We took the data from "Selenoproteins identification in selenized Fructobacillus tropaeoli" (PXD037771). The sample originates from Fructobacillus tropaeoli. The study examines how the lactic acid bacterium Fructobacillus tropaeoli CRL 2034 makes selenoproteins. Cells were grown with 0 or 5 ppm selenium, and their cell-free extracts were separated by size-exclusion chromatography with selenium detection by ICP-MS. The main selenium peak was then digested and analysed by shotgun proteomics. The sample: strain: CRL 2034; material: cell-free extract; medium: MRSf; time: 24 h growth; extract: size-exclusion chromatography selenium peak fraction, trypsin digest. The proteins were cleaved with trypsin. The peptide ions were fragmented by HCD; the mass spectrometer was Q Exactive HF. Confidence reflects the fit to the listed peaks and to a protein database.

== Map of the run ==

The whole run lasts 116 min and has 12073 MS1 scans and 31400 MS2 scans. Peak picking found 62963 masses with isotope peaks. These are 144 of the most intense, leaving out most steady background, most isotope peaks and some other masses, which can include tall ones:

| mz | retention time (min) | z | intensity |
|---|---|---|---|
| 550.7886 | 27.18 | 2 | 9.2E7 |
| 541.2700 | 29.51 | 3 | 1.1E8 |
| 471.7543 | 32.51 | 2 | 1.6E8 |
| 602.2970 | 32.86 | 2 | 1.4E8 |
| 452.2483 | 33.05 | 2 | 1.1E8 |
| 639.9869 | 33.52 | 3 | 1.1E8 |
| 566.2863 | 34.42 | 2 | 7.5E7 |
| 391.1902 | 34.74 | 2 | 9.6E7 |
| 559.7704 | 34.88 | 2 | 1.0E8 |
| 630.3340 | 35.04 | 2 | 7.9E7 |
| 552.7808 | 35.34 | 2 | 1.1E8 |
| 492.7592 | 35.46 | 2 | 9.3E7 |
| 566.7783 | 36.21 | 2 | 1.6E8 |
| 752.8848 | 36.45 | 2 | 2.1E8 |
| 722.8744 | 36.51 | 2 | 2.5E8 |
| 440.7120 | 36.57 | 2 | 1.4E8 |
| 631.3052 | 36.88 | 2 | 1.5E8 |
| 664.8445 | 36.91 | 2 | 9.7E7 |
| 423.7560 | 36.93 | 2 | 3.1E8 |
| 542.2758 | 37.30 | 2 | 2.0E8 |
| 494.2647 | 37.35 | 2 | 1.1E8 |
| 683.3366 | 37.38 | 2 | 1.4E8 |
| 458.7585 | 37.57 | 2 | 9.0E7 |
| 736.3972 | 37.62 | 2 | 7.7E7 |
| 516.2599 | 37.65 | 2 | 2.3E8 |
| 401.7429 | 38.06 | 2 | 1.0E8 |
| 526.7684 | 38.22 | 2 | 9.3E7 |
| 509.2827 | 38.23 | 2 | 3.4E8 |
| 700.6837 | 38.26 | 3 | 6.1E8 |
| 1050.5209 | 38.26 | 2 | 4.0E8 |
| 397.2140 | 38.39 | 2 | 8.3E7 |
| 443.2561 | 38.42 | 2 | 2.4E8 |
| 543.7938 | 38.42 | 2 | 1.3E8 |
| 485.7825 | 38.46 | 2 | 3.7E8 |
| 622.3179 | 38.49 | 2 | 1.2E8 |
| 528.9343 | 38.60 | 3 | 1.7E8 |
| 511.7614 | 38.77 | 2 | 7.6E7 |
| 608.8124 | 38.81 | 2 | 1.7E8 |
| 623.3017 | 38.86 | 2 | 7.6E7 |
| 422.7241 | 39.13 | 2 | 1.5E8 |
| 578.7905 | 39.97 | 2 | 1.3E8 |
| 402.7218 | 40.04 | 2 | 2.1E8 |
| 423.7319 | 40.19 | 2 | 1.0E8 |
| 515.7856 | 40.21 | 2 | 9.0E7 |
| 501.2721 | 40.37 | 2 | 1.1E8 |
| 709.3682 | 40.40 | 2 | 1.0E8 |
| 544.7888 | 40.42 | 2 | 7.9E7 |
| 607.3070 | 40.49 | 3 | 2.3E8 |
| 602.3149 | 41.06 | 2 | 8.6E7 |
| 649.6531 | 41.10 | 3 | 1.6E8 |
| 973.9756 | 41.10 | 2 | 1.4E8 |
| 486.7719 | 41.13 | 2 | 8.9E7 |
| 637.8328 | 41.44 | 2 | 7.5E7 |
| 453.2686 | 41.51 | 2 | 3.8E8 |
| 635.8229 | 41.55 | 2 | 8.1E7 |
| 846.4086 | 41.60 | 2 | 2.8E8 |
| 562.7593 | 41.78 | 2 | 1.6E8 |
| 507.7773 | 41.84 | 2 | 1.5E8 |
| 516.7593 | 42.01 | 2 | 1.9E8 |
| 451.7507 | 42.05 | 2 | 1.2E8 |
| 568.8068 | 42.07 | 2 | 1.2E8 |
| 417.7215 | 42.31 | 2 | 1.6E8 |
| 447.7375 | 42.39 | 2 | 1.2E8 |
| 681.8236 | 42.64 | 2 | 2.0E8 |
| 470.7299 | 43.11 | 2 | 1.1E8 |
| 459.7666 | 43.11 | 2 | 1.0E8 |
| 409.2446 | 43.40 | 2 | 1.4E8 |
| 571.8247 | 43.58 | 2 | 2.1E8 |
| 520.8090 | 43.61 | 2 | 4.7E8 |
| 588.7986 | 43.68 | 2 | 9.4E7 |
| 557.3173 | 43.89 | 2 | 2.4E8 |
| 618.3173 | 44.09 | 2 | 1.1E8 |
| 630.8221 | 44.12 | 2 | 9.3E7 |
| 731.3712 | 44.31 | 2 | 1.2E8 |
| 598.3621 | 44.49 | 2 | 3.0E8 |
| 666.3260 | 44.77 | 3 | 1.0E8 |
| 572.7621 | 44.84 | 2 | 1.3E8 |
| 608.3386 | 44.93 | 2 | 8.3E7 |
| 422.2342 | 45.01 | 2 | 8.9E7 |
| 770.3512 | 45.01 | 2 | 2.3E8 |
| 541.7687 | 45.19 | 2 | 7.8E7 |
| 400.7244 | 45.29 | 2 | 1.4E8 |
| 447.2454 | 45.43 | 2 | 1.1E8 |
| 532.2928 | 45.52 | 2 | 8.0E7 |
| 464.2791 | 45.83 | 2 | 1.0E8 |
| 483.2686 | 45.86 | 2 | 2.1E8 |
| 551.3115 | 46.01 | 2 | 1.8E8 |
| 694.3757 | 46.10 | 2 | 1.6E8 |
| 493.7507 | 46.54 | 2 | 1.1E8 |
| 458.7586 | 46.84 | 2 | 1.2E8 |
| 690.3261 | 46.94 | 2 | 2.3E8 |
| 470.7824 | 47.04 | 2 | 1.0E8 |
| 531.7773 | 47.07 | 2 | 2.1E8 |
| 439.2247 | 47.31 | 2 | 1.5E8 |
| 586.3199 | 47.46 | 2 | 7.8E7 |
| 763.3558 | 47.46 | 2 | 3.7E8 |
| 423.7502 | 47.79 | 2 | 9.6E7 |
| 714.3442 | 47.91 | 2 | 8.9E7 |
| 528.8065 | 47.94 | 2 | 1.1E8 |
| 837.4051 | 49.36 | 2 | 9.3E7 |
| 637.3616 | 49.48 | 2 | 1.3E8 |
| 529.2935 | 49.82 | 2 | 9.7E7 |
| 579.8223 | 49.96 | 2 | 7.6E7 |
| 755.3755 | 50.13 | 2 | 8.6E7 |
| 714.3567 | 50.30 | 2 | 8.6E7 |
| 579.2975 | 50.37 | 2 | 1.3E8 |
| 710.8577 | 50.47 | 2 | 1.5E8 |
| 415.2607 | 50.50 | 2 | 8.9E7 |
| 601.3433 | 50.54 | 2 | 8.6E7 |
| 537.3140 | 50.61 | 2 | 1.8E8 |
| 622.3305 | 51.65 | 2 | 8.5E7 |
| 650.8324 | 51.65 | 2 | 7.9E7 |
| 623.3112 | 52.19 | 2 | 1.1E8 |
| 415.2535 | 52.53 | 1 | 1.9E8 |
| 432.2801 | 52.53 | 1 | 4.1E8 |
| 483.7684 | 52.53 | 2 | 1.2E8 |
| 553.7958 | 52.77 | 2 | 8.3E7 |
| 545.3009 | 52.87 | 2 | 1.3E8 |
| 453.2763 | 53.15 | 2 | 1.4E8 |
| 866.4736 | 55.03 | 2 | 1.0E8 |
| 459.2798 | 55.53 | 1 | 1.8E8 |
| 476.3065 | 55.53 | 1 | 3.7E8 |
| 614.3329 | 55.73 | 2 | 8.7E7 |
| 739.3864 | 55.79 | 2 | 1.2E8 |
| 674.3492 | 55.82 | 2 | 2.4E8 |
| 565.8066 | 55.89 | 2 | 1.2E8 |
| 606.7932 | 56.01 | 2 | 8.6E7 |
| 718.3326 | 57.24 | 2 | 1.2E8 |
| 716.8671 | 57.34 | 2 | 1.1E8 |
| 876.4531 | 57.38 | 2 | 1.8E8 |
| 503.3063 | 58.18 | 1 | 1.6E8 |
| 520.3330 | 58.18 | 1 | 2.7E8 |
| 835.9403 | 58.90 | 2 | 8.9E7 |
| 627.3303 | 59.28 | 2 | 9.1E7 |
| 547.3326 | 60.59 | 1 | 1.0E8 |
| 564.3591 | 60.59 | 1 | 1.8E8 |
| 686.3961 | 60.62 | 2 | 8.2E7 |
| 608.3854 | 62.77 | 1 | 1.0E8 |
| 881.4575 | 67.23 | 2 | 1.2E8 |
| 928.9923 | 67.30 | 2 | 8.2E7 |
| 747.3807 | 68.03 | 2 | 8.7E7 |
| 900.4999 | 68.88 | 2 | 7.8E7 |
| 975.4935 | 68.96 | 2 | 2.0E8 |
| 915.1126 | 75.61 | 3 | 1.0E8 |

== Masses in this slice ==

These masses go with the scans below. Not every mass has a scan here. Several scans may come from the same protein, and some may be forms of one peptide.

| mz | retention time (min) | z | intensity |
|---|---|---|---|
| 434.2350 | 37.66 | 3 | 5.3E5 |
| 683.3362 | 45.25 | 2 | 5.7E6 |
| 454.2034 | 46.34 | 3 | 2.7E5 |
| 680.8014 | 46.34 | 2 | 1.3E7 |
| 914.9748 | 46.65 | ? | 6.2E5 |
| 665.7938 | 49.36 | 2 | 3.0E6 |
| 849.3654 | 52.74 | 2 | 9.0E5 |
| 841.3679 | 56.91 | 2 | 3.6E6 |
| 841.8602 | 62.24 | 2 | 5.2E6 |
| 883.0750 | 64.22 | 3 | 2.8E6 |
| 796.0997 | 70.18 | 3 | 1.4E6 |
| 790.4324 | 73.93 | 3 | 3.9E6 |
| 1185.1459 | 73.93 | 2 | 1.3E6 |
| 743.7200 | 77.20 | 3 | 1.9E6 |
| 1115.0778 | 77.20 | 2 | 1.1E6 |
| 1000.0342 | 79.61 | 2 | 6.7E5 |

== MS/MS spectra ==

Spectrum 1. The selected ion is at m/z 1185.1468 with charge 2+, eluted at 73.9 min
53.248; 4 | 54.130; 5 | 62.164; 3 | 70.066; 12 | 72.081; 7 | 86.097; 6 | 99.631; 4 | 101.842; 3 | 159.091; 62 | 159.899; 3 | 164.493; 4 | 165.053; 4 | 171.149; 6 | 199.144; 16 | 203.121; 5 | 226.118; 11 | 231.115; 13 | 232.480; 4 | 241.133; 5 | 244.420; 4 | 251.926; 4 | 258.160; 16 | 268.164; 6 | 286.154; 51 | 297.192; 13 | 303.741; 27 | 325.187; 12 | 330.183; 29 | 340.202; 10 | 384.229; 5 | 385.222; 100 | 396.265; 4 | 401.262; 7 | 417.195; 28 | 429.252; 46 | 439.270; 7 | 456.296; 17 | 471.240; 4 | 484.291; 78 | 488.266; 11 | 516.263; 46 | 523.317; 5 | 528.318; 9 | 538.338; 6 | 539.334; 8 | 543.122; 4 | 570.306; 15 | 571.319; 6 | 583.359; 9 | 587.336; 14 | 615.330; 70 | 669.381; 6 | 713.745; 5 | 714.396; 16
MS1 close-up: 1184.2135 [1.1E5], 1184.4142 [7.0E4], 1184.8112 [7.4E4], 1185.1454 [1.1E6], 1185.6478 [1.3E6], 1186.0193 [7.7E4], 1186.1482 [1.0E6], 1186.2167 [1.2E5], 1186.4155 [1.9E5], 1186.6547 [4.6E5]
Matched peaks: b2 +VV at 199.144 | b3 +W at 385.222 | b4 +V at 484.291 | b5 +M at 615.330 | b6 +V at 714.396 | a2 at 171.149 | a4 at 456.296 | a5 at 587.336 | int VM-CO at 203.121 | int PAG at 226.118 | int VM at 231.115 | int VW-CO at 258.160 | int VPA at 268.164 | int VW at 286.154 | int VPAG at 325.187 | int VMV at 330.183 | int WVM at 417.195 | int VWVM at 516.263 | Imm-P at 70.066 | Imm-V at 72.081 | Imm-L/I at 86.097 | Imm-W at 159.091
Interpretation: VVWVMVPAGVPTNSTIDTLIEK
Estimated probability: 60%
Source protein: 6-phosphogluconate dehydrogenase (FTRO_0030920, A0A3F3H2I4), if the peptide is right

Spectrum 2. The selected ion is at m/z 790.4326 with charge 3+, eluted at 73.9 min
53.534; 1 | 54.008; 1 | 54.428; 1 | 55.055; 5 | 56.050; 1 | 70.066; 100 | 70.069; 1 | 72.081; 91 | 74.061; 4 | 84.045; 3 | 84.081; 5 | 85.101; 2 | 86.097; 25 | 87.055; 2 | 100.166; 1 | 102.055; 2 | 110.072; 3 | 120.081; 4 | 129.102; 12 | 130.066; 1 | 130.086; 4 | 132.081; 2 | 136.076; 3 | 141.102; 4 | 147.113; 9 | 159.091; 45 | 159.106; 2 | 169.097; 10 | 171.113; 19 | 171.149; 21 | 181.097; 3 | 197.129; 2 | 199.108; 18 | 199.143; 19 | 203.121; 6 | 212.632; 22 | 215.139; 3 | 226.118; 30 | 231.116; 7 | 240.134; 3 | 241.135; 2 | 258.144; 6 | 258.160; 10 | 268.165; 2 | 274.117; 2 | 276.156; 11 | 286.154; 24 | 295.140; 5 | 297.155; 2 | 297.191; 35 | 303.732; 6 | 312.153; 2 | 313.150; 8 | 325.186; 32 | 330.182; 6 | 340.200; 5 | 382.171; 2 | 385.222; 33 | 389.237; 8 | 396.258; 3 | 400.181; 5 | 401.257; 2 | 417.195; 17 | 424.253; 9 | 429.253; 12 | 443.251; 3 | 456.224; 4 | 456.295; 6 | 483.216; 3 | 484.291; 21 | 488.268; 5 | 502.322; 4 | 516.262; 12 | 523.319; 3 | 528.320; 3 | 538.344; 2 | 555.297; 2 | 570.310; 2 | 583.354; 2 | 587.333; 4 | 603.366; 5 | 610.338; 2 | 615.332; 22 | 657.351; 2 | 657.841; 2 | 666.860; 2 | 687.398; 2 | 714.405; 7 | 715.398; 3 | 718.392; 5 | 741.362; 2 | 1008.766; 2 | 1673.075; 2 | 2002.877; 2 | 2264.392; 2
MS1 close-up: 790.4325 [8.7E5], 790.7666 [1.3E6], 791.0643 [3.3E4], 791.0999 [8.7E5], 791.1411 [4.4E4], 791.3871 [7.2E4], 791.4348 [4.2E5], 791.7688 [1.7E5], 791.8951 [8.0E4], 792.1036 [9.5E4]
Matched peaks: y1 +K at 147.113 | y1²⁺ at 74.061 | y2 +E at 276.156 | y3 +I at 389.237 | y4 +L at 502.322 | y5 +T at 603.366 | y6 +D at 718.392 | b2 +VV at 199.143 | b3 +W at 385.222 | b4 +V at 484.291 | b5 +M at 615.332 | b6 +V at 714.405 | y1-H2O at 129.102 | y1-NH3 at 130.086 | y2-H2O at 258.144 | y2-NH3²⁺ at 130.066 | y12-H2O²⁺ at 657.351 | y12-NH3²⁺ at 657.841 | a2 at 171.149 | a4 at 456.295 | a5 at 587.333 | int PA-CO at 141.102 | int PA at 169.097 | int PT-CO at 171.113 | int PT-H2O at 181.097 | int VP at 197.129 | int PT at 199.108 | int VM-CO at 203.121 | int TI at 215.139 | int PAG at 226.118 | int VM at 231.116 | int VW-CO at 258.160 | int VPA at 268.165 | int VW at 286.154 | int PTN-H2O at 295.140 | int PTN at 313.150 | int VPAG at 325.186 | int VMV at 330.182 | int PTNS at 400.181 | int WVM at 417.195 | int IDTL at 443.251 | int VWVM at 516.262 | Imm-P at 70.066 | Imm-V at 72.081 | Imm-E-H2O at 84.045 | Imm-K-NH3 at 84.081 | Imm-L/I at 86.097 | Imm-N at 87.055 | Imm-E at 102.055 | Imm-W at 159.091
Interpretation: VVWVMVPAGVPTNSTIDTLIEK
Estimated probability: 99%
Source protein: 6-phosphogluconate dehydrogenase (FTRO_0030920, A0A3F3H2I4)

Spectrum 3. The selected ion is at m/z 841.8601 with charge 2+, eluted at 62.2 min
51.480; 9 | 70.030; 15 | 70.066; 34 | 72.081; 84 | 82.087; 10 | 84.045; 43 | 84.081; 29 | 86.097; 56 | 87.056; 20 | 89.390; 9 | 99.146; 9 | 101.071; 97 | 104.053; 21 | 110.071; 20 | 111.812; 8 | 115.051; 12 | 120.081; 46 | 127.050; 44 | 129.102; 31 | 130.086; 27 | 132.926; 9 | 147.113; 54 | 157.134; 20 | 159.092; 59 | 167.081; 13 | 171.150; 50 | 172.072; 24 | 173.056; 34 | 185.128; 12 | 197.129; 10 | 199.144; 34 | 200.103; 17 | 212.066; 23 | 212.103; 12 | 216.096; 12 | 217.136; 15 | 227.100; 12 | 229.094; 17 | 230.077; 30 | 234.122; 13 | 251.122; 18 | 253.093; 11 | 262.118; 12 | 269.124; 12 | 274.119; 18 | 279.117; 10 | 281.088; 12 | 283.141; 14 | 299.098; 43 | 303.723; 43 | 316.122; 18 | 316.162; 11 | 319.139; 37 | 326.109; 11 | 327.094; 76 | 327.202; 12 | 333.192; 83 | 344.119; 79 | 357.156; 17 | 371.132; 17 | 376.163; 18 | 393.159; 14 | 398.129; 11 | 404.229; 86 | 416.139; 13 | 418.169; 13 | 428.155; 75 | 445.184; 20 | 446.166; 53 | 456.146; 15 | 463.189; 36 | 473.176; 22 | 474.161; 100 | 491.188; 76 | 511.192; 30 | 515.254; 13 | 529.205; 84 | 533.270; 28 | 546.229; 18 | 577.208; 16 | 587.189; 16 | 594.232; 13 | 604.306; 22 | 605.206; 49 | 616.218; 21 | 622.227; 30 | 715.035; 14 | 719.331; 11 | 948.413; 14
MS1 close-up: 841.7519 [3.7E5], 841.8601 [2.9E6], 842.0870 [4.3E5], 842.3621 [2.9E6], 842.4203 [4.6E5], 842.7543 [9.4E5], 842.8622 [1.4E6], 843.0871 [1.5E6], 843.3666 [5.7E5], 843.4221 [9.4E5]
Matched peaks: y1 +K at 147.113 | y2 +W at 333.192 | y3 +A at 404.229 | y4 +E at 533.270 | y5 +A at 604.306 | y6 +D at 719.331 | y9 +GGD at 948.413 | b2 +N[+0.9840]G at 173.056 | b3 +G at 230.077 | b4 +N at 344.119 | b5 +F at 491.188 | b6 +M at 622.227 | y1-H2O at 129.102 | y1-NH3 at 130.086 | y2-NH3 at 316.162 | y4-H2O at 515.254 | b3-H2O at 212.066 | b4-H2O at 326.109 | b4-NH3 at 327.094 | b5-H2O at 473.176 | b5-NH3 at 474.161 | b6-NH3 at 605.206 | a4 at 316.122 | a5 at 463.189 | a6 at 594.232 | int GG at 115.051 | int GN at 172.072 | int GGN at 229.094 | int NF-CO at 234.122 | int FM-CO at 251.122 | int NF at 262.118 | int FM at 279.117 | int GNF at 319.139 | int GGNF at 376.163 | int NFM at 393.159 | Imm-E-H2O at 84.045 | Imm-K-NH3 at 84.081 | Imm-L/I at 86.097 | Imm-N at 87.056 | Imm-M at 104.053 | Imm-F at 120.081 | Imm-W at 159.092
Interpretation: N[+0.9840]GGNFMIGGDDAEAWK
Estimated probability: 90%
Other possibilities: NGGN[+0.9840]FMIGGDDAEAWK - 10%
The peaks do not settle the modification site.
Source protein: 6-phosphogluconate dehydrogenase (FTRO_0030920, A0A3F3H2I4)

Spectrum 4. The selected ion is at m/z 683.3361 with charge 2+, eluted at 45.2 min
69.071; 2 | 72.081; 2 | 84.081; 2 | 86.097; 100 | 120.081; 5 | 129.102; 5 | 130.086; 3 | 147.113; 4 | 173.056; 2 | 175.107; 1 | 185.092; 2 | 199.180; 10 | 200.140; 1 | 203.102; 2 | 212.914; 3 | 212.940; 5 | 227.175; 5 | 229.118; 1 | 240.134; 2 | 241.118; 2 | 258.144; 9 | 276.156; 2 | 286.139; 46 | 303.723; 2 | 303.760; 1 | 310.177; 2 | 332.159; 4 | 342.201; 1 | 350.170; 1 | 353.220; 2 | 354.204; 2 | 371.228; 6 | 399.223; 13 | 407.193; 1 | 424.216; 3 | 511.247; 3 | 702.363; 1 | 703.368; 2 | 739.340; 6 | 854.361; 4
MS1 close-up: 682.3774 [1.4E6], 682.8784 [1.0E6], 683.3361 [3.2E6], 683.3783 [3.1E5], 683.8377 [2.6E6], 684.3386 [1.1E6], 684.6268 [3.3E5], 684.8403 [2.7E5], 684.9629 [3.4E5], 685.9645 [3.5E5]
Matched peaks: y1 +K at 147.113 | y2 +Y at 310.177 | y3 +N at 424.216 | y4 +S at 511.247 | y7 +GGN at 739.340 | y8 +D at 854.361 | b2 +GD at 173.056 | b3 +I at 286.139 | b4 +I at 399.223 | y1-H2O at 129.102 | y1-NH3 at 130.086 | y3-NH3 at 407.193 | a3 at 258.144 | a4 at 371.228 | int II-CO at 199.180 | int II at 227.175 | int DI at 229.118 | int DII at 342.201 | Imm-K-NH3 at 84.081 | Imm-L/I at 86.097
Interpretation: GDIIIDGGNSNYK
Estimated probability: 99%
Source protein: 6-phosphogluconate dehydrogenase (FTRO_0030920, A0A3F3H2I4)

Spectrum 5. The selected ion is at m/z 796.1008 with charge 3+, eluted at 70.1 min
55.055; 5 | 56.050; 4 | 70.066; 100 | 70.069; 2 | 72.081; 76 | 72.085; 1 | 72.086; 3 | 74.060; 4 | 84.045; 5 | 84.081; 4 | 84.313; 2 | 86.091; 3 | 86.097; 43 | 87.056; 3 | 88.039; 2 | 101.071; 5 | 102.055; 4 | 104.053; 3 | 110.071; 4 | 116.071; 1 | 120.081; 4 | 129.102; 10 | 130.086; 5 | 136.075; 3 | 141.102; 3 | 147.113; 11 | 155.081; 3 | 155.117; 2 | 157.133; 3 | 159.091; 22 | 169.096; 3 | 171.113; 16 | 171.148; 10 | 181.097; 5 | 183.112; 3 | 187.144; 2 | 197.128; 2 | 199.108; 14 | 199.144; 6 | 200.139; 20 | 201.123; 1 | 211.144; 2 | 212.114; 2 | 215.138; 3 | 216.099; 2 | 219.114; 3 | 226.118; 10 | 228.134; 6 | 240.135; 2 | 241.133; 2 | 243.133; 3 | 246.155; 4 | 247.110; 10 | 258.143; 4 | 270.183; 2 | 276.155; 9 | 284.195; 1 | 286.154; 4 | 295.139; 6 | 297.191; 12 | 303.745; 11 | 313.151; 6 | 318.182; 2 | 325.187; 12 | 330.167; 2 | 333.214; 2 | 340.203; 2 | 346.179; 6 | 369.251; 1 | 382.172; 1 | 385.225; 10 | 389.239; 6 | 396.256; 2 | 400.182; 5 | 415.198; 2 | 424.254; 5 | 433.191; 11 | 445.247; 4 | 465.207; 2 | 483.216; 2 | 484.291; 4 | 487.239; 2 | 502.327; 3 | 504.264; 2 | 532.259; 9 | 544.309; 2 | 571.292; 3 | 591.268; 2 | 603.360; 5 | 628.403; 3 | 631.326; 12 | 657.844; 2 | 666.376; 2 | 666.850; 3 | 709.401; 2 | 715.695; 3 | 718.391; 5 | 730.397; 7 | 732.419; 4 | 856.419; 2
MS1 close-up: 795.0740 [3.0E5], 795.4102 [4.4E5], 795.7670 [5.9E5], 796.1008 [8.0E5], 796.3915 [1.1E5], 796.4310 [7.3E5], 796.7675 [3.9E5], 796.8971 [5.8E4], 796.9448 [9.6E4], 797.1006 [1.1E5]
Matched peaks: y1 +K at 147.113 | y1²⁺ at 74.060 | y2 +E at 276.155 | y3 +I at 389.239 | y4 +L at 502.327 | y6 +DT at 718.391 | b2 +VV at 199.144 | b3 +W at 385.225 | b4 +V at 484.291 | b5 +M[+15.9949] at 631.326 | b6 +V at 730.397 | y1-H2O at 129.102 | y1-NH3 at 130.086 | y2-H2O at 258.143 | y12-NH3²⁺ at 657.844 | a2 at 171.148 | int PA-CO at 141.102 | int PA at 169.096 | int PT-CO at 171.113 | int PT-H2O at 181.097 | int TI-CO at 187.144 | int VP at 197.128 | int PT at 199.108 | int TI at 215.138 | int TN at 216.099 | int VM[+15.9949]-CO at 219.114 | int PAG at 226.118 | int AGV at 228.134 | int IE at 243.133 | int VM[+15.9949] at 247.110 | int VW at 286.154 | int PTN-H2O at 295.139 | int PTN at 313.151 | int VPAG at 325.187 | int TID at 330.167 | int VM[+15.9949]V at 346.179 | int PTNS at 400.182 | int M[+15.9949]VPA at 415.198 | int WVM[+15.9949] at 433.191 | int VWVM[+15.9949] at 532.259 | Imm-P at 70.066 | Imm-V at 72.081 | Imm-E-H2O at 84.045 | Imm-K-NH3 at 84.081 | Imm-L/I at 86.097 | Imm-N at 87.056 | Imm-D at 88.039 | Imm-E at 102.055 | Imm-M at 104.053 | Imm-W at 159.091
Interpretation: VVWVM[+15.9949]VPAGVPTNSTIDTLIEK isolated at M+1
Estimated probability: 90%
Other possibilities: VVWVM[+15.9949]VPAGVPTN[+0.9840]STIDTLIEK - 5%
The 1 Da shift has two readings: isotope or deamidation.
Source protein: 6-phosphogluconate dehydrogenase (FTRO_0030920, A0A3F3H2I4)

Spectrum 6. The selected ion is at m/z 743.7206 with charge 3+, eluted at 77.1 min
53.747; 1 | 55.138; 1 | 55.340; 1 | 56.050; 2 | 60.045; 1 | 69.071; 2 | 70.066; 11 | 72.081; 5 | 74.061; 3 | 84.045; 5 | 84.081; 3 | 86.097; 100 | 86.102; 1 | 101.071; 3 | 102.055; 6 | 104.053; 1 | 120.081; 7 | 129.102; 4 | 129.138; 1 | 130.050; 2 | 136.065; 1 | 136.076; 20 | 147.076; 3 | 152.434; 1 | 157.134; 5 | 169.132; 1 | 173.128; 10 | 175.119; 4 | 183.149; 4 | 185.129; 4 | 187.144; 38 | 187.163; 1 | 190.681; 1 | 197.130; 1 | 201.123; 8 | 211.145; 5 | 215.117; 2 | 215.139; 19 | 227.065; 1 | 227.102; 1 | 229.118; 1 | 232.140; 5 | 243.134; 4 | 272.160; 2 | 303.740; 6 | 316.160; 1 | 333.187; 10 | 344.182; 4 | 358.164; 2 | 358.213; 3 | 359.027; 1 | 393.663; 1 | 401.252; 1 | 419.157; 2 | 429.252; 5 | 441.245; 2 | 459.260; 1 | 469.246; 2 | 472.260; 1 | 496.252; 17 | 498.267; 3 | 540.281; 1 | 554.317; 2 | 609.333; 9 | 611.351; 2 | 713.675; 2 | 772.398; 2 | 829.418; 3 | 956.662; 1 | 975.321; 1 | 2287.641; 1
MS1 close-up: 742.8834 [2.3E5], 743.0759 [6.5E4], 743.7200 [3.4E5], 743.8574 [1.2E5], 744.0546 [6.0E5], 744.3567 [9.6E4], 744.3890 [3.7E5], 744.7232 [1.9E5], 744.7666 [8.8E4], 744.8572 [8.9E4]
Matched peaks: y1 +R at 175.119 | y2 +G at 232.140 | y3 +T at 333.187 | y4 +Y at 496.252 | y5 +L at 609.333 | y6 +Y at 772.398 | y7 +G at 829.418 | b2 +TI at 215.139 | b3 +E at 344.182 | b5 +PL at 554.317 | y2-NH3 at 215.117 | y3-NH3 at 316.160 | b2-H2O at 197.130 | a1 at 74.061 | a2 at 187.144 | int IA-CO at 157.134 | int SI-CO at 173.128 | int PL-CO at 183.149 | int IA at 185.129 | int SI at 201.123 | int PL at 211.145 | int EP at 227.102 | int IE at 243.134 | int ASI at 272.160 | int PLF at 358.213 | int PLFA at 429.252 | Imm-S at 60.045 | Imm-P at 70.066 | Imm-E-H2O at 84.045 | Imm-L/I at 86.097 | Imm-E at 102.055 | Imm-F at 120.081 | Imm-Y at 136.076
Interpretation: TIEPLFASIALEDGYLYTGR
Estimated probability: 99%
Source protein: 6-phosphogluconate dehydrogenase (FTRO_0030920, A0A3F3H2I4)

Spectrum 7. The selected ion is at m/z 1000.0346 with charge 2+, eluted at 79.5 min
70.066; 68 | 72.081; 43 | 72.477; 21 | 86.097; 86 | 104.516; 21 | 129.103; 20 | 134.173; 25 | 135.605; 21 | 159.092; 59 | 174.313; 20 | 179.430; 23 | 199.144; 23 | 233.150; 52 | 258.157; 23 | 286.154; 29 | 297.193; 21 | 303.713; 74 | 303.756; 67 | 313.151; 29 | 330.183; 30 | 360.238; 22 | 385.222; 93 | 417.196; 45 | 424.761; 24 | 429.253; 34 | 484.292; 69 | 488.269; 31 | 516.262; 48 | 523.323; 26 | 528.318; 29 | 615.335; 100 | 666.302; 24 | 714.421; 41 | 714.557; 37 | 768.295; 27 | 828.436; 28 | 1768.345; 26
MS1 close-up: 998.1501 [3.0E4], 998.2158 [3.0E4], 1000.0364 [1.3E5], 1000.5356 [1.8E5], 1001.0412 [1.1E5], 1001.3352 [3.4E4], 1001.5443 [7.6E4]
Relative to scan 2, the neutral mass is about 370.22 Da lighter. Shared peaks include scan 2's b2, b3, b4 and b5. Moved by the same mass: that scan's y5 to 233.150 (y2 here).
Matched peaks: y2 +TL at 233.150 | b2 +VV at 199.144 | b3 +W at 385.222 | b4 +V at 484.292 | b5 +M at 615.335 | int VW at 286.154 | int PTN at 313.151 | int VMV at 330.183 | int WVM at 417.196 | int VWVM at 516.262 | Imm-P at 70.066 | Imm-V at 72.081 | Imm-L/I at 86.097 | Imm-W at 159.092
Interpretation: VVWVMVPAGVPTNSTIDTL
Estimated probability: 70%
Source protein: 6-phosphogluconate dehydrogenase (FTRO_0030920, A0A3F3H2I4), if the peptide is right

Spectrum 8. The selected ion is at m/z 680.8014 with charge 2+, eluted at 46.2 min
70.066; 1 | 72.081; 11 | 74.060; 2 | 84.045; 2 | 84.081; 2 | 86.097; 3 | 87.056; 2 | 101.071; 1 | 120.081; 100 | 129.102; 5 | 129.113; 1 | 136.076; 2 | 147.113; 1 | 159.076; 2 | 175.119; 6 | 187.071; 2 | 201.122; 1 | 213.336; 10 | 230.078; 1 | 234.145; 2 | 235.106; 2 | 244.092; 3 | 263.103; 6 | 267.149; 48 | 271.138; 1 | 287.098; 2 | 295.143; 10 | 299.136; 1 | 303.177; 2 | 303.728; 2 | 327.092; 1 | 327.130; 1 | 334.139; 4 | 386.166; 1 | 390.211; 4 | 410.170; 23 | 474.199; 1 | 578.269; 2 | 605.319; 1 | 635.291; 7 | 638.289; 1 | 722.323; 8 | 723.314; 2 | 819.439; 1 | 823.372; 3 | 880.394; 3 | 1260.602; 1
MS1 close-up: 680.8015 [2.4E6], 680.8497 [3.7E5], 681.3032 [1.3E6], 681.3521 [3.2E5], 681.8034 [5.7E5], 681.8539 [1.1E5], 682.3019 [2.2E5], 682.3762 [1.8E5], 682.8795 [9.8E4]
Matched peaks: y1 +R at 175.119 | y3 +GA at 303.177 | y4 +S at 390.211 | y6 +GM at 578.269 | y7 +G at 635.291 | y8 +S at 722.323 | y9 +T at 823.372 | y10 +G at 880.394 | b2 +FF at 295.143 | b3 +D at 410.170 | a2 at 267.149 | int GT at 159.076 | int DA at 187.071 | int FD-CO at 235.106 | int DAG at 244.092 | int FD at 263.103 | int FDA at 334.139 | Imm-T at 74.060 | Imm-F at 120.081 | Imm-R at 129.113
Interpretation: FFDAGTSGGMSGAR
Estimated probability: 99%
Source protein: 6-phosphogluconate dehydrogenase (FTRO_0030920, A0A3F3H2I4)

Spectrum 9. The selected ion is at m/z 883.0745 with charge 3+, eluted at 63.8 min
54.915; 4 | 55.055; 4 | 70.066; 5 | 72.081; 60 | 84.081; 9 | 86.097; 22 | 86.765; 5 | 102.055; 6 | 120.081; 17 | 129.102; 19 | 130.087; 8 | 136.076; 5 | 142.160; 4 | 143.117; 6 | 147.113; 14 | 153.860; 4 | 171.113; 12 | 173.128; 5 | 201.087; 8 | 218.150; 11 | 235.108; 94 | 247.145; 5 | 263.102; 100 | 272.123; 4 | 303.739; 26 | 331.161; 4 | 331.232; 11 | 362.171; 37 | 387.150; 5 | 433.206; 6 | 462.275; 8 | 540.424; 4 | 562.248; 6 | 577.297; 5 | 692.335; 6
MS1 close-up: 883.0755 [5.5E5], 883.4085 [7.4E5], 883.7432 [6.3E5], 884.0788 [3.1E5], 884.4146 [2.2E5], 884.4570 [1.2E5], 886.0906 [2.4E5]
Matched peaks: y1 +K at 147.113 | y2 +A at 218.150 | y3 +L at 331.232 | y4 +M at 462.275 | y5 +D at 577.297 | y6 +D at 692.335 | b2 +DF at 263.102 | b3 +V at 362.171 | b4 +A at 433.206 | b5 +E at 562.248 | y1-H2O at 129.102 | y1-NH3 at 130.087 | a2 at 235.108 | int VA-CO at 143.117 | int VA at 171.113 | int AE at 201.087 | int FV at 247.145 | int AEA at 272.123 | int SDK at 331.161 | int AEAD at 387.150 | Imm-V at 72.081 | Imm-K-NH3 at 84.081 | Imm-L/I at 86.097 | Imm-E at 102.055 | Imm-F at 120.081 | Imm-Y at 136.076
Interpretation: DFVAEADAYSDKVEGASSIDDMLAK
Estimated probability: 90%
Source protein: 6-phosphogluconate dehydrogenase (FTRO_0030920, A0A3F3H2I4)

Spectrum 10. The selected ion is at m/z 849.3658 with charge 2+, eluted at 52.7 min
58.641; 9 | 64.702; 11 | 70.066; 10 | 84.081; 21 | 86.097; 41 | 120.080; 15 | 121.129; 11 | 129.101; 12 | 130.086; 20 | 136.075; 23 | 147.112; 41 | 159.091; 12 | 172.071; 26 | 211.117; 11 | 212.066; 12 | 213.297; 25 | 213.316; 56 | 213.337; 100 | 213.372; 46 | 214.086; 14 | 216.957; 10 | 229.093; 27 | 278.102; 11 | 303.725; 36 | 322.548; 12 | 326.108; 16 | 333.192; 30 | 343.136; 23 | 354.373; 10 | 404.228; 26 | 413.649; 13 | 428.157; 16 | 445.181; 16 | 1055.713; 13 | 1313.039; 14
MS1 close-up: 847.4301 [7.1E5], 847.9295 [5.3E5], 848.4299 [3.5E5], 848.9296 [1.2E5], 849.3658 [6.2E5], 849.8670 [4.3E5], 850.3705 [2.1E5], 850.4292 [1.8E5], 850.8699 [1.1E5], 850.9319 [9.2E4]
Against scan 3, the neutral mass is about 15.01 Da heavier. Shared peaks include that scan's y1, y2 and y3.
Matched peaks: y1 +K at 147.112 | y2 +W at 333.192 | y3 +A at 404.228 | b2 +NG at 172.071 | b3 +G at 229.093 | b4 +N at 343.136 | y1-H2O at 129.101 | y1-NH3 at 130.086 | b3-NH3 at 212.066 | b4-NH3 at 326.108 | Imm-K-NH3 at 84.081 | Imm-L/I at 86.097 | Imm-F at 120.080 | Imm-W at 159.091
Interpretation: NGGNFM[+15.9949]IGGDDAEAWK
Estimated probability: 90%
Source protein: 6-phosphogluconate dehydrogenase (FTRO_0030920, A0A3F3H2I4)

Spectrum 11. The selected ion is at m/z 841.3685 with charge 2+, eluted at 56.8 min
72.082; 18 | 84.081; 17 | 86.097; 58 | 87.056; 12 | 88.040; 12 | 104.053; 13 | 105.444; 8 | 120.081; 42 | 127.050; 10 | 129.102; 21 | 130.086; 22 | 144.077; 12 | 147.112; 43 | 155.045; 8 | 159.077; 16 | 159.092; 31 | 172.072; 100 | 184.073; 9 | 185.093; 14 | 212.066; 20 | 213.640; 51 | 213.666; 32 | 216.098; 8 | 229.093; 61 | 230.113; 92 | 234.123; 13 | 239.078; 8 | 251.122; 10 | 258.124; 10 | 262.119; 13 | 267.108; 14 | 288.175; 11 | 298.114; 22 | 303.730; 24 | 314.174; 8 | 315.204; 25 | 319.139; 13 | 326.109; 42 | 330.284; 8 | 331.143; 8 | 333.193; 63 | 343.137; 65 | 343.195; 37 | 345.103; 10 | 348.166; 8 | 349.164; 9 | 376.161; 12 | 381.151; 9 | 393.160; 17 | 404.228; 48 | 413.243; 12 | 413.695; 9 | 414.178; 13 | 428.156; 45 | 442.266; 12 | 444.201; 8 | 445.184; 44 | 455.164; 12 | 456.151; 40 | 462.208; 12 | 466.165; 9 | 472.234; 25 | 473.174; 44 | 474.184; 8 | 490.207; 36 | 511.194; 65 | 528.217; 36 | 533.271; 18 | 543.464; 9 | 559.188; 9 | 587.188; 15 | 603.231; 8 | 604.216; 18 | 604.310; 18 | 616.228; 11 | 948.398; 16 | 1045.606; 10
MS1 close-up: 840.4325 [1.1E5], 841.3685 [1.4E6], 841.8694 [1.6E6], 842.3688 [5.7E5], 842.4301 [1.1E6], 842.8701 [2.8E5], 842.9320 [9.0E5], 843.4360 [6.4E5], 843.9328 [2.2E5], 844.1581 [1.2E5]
Against scan 3, this peptide measures about 0.98 Da lighter. The peaks in common include scan 3's y1, y2, y3, y4, y5 and y9. Shifted by that mass: scan 3's b2 to 172.072, b3 to 229.093, b4 to 343.137, b5 to 490.207.
Matched peaks: y1 +K at 147.112 | y2 +W at 333.193 | y3 +A at 404.228 | y4 +E at 533.271 | y5 +A at 604.310 | y9 at 948.398 | b2 +NG at 172.072 | b3 +G at 229.093 | b4 +N at 343.137 | b5 +F at 490.207 | y1-H2O at 129.102 | y1-NH3 at 130.086 | b2-NH3 at 155.045 | b3-NH3 at 212.066 | b4-NH3 at 326.109 | b5-NH3 at 473.174 | b6-H2O at 603.231 | b6-NH3 at 604.216 | a1 at 87.056 | a2 at 144.077 | a5 at 462.208 | int NF-CO at 234.123 | int AW at 258.124 | int NF at 262.119 | int GNF at 319.139 | int GGDD at 345.103 | int GGNF at 376.161 | int NFM at 393.160 | Imm-K-NH3 at 84.081 | Imm-L/I at 86.097 | Imm-D at 88.040 | Imm-M at 104.053 | Imm-F at 120.081 | Imm-W at 159.092
Interpretation: NGGNFMIGGDDAEAWK
Estimated probability: 99%
Source protein: 6-phosphogluconate dehydrogenase (FTRO_0030920, A0A3F3H2I4)

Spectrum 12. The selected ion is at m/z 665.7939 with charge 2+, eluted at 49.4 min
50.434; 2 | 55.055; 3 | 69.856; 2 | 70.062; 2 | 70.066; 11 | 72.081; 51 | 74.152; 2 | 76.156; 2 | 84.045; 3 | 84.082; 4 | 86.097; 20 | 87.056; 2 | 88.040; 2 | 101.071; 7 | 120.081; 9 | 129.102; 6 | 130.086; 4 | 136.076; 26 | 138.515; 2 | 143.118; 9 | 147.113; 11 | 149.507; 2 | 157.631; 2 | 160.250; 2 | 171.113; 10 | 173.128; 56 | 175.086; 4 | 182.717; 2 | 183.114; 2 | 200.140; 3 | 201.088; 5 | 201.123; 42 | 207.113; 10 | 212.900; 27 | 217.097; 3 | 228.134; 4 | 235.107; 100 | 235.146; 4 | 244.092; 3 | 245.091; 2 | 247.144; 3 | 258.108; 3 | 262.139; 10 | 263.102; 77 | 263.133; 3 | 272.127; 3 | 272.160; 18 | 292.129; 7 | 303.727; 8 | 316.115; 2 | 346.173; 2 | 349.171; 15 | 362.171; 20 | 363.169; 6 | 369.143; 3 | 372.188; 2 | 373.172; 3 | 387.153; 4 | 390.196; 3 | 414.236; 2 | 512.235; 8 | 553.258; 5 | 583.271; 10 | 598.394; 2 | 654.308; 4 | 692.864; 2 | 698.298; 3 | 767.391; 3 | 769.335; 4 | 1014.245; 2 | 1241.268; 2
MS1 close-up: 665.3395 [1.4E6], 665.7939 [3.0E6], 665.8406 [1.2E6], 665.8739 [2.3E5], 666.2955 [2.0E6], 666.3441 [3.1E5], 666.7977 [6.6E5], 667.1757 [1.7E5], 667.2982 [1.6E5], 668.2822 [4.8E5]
Relative to scan 9, this peptide measures about 1316.63 Da lighter. The peaks in common include scan 9's b2, b3 and y1.
Matched peaks: y1 +K at 147.113 | y2 +D at 262.139 | y3 +S at 349.171 | y4 +Y at 512.235 | y5 +A at 583.271 | y6 +D at 698.298 | y7 +A at 769.335 | b2 +DF at 263.102 | b3 +V at 362.171 | y1-H2O at 129.102 | y1-NH3 at 130.086 | b2-H2O at 245.091 | a1 at 88.040 | a2 at 235.107 | int VA-CO at 143.118 | int VA at 171.113 | int AE at 201.088 | int FV at 247.144 | int ADA at 258.108 | int EAD at 316.115 | int AEAD at 387.153 | Imm-V at 72.081 | Imm-E-H2O at 84.045 | Imm-K-NH3 at 84.082 | Imm-F at 120.081 | Imm-Y at 136.076
Interpretation: DFVAEADAYSDK
Estimated probability: 99%
Source protein: 6-phosphogluconate dehydrogenase (FTRO_0030920, A0A3F3H2I4)
Probably co-isolated: SLAYQLTYQDK (2+, m/z 665.34): b2 at 201.123 | b3 at 272.160 | y3 at 390.196 | y4 at 553.258 | y5 at 654.308 | y6 at 767.391

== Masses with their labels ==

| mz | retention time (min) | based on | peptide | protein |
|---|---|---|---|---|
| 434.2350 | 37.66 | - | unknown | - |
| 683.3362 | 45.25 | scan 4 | GDIIIDGGNSNYK | 6-phosphogluconate dehydrogenase (A0A3F3H2I4) |
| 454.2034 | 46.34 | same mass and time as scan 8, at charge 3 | FFDAGTSGGMSGAR | 6-phosphogluconate dehydrogenase (A0A3F3H2I4) |
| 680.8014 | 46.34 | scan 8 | FFDAGTSGGMSGAR | 6-phosphogluconate dehydrogenase (A0A3F3H2I4) |
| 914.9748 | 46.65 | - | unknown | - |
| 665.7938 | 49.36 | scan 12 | DFVAEADAYSDK | 6-phosphogluconate dehydrogenase (A0A3F3H2I4) |
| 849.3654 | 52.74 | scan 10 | NGGNFM[+15.9949]IGGDDAEAWK | 6-phosphogluconate dehydrogenase (A0A3F3H2I4) |
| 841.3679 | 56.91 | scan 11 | NGGNFMIGGDDAEAWK | 6-phosphogluconate dehydrogenase (A0A3F3H2I4) |
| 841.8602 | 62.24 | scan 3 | N[+0.9840]GGNFMIGGDDAEAWK (site uncertain) | 6-phosphogluconate dehydrogenase (A0A3F3H2I4) |
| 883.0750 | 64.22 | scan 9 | DFVAEADAYSDKVEGASSIDDMLAK | 6-phosphogluconate dehydrogenase (A0A3F3H2I4) |
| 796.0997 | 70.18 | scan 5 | VVWVM[+15.9949]VPAGVPTNSTIDTLIEK isolated at M+1 | 6-phosphogluconate dehydrogenase (A0A3F3H2I4) |
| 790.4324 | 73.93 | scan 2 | VVWVMVPAGVPTNSTIDTLIEK | 6-phosphogluconate dehydrogenase (A0A3F3H2I4) |
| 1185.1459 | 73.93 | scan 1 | VVWVMVPAGVPTNSTIDTLIEK (uncertain) | 6-phosphogluconate dehydrogenase (A0A3F3H2I4), if the peptide is right |
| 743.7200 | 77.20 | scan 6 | TIEPLFASIALEDGYLYTGR | 6-phosphogluconate dehydrogenase (A0A3F3H2I4) |
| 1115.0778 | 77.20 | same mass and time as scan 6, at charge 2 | TIEPLFASIALEDGYLYTGR | 6-phosphogluconate dehydrogenase (A0A3F3H2I4) |
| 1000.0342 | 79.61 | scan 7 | VVWVMVPAGVPTNSTIDTL (uncertain) | 6-phosphogluconate dehydrogenase (A0A3F3H2I4), if the peptide is right |

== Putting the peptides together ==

- Scans 2, 3, 4, 5, 6, 8, 9, 10, 11 and 12: 7 peptides of 6-phosphogluconate dehydrogenase (FTRO_0030920, A0A3F3H2I4). These scans cover residues 34-58, 64-85, 89-101 and 117-166 of its 302 residues. Scans 1 and 7 may belong here too.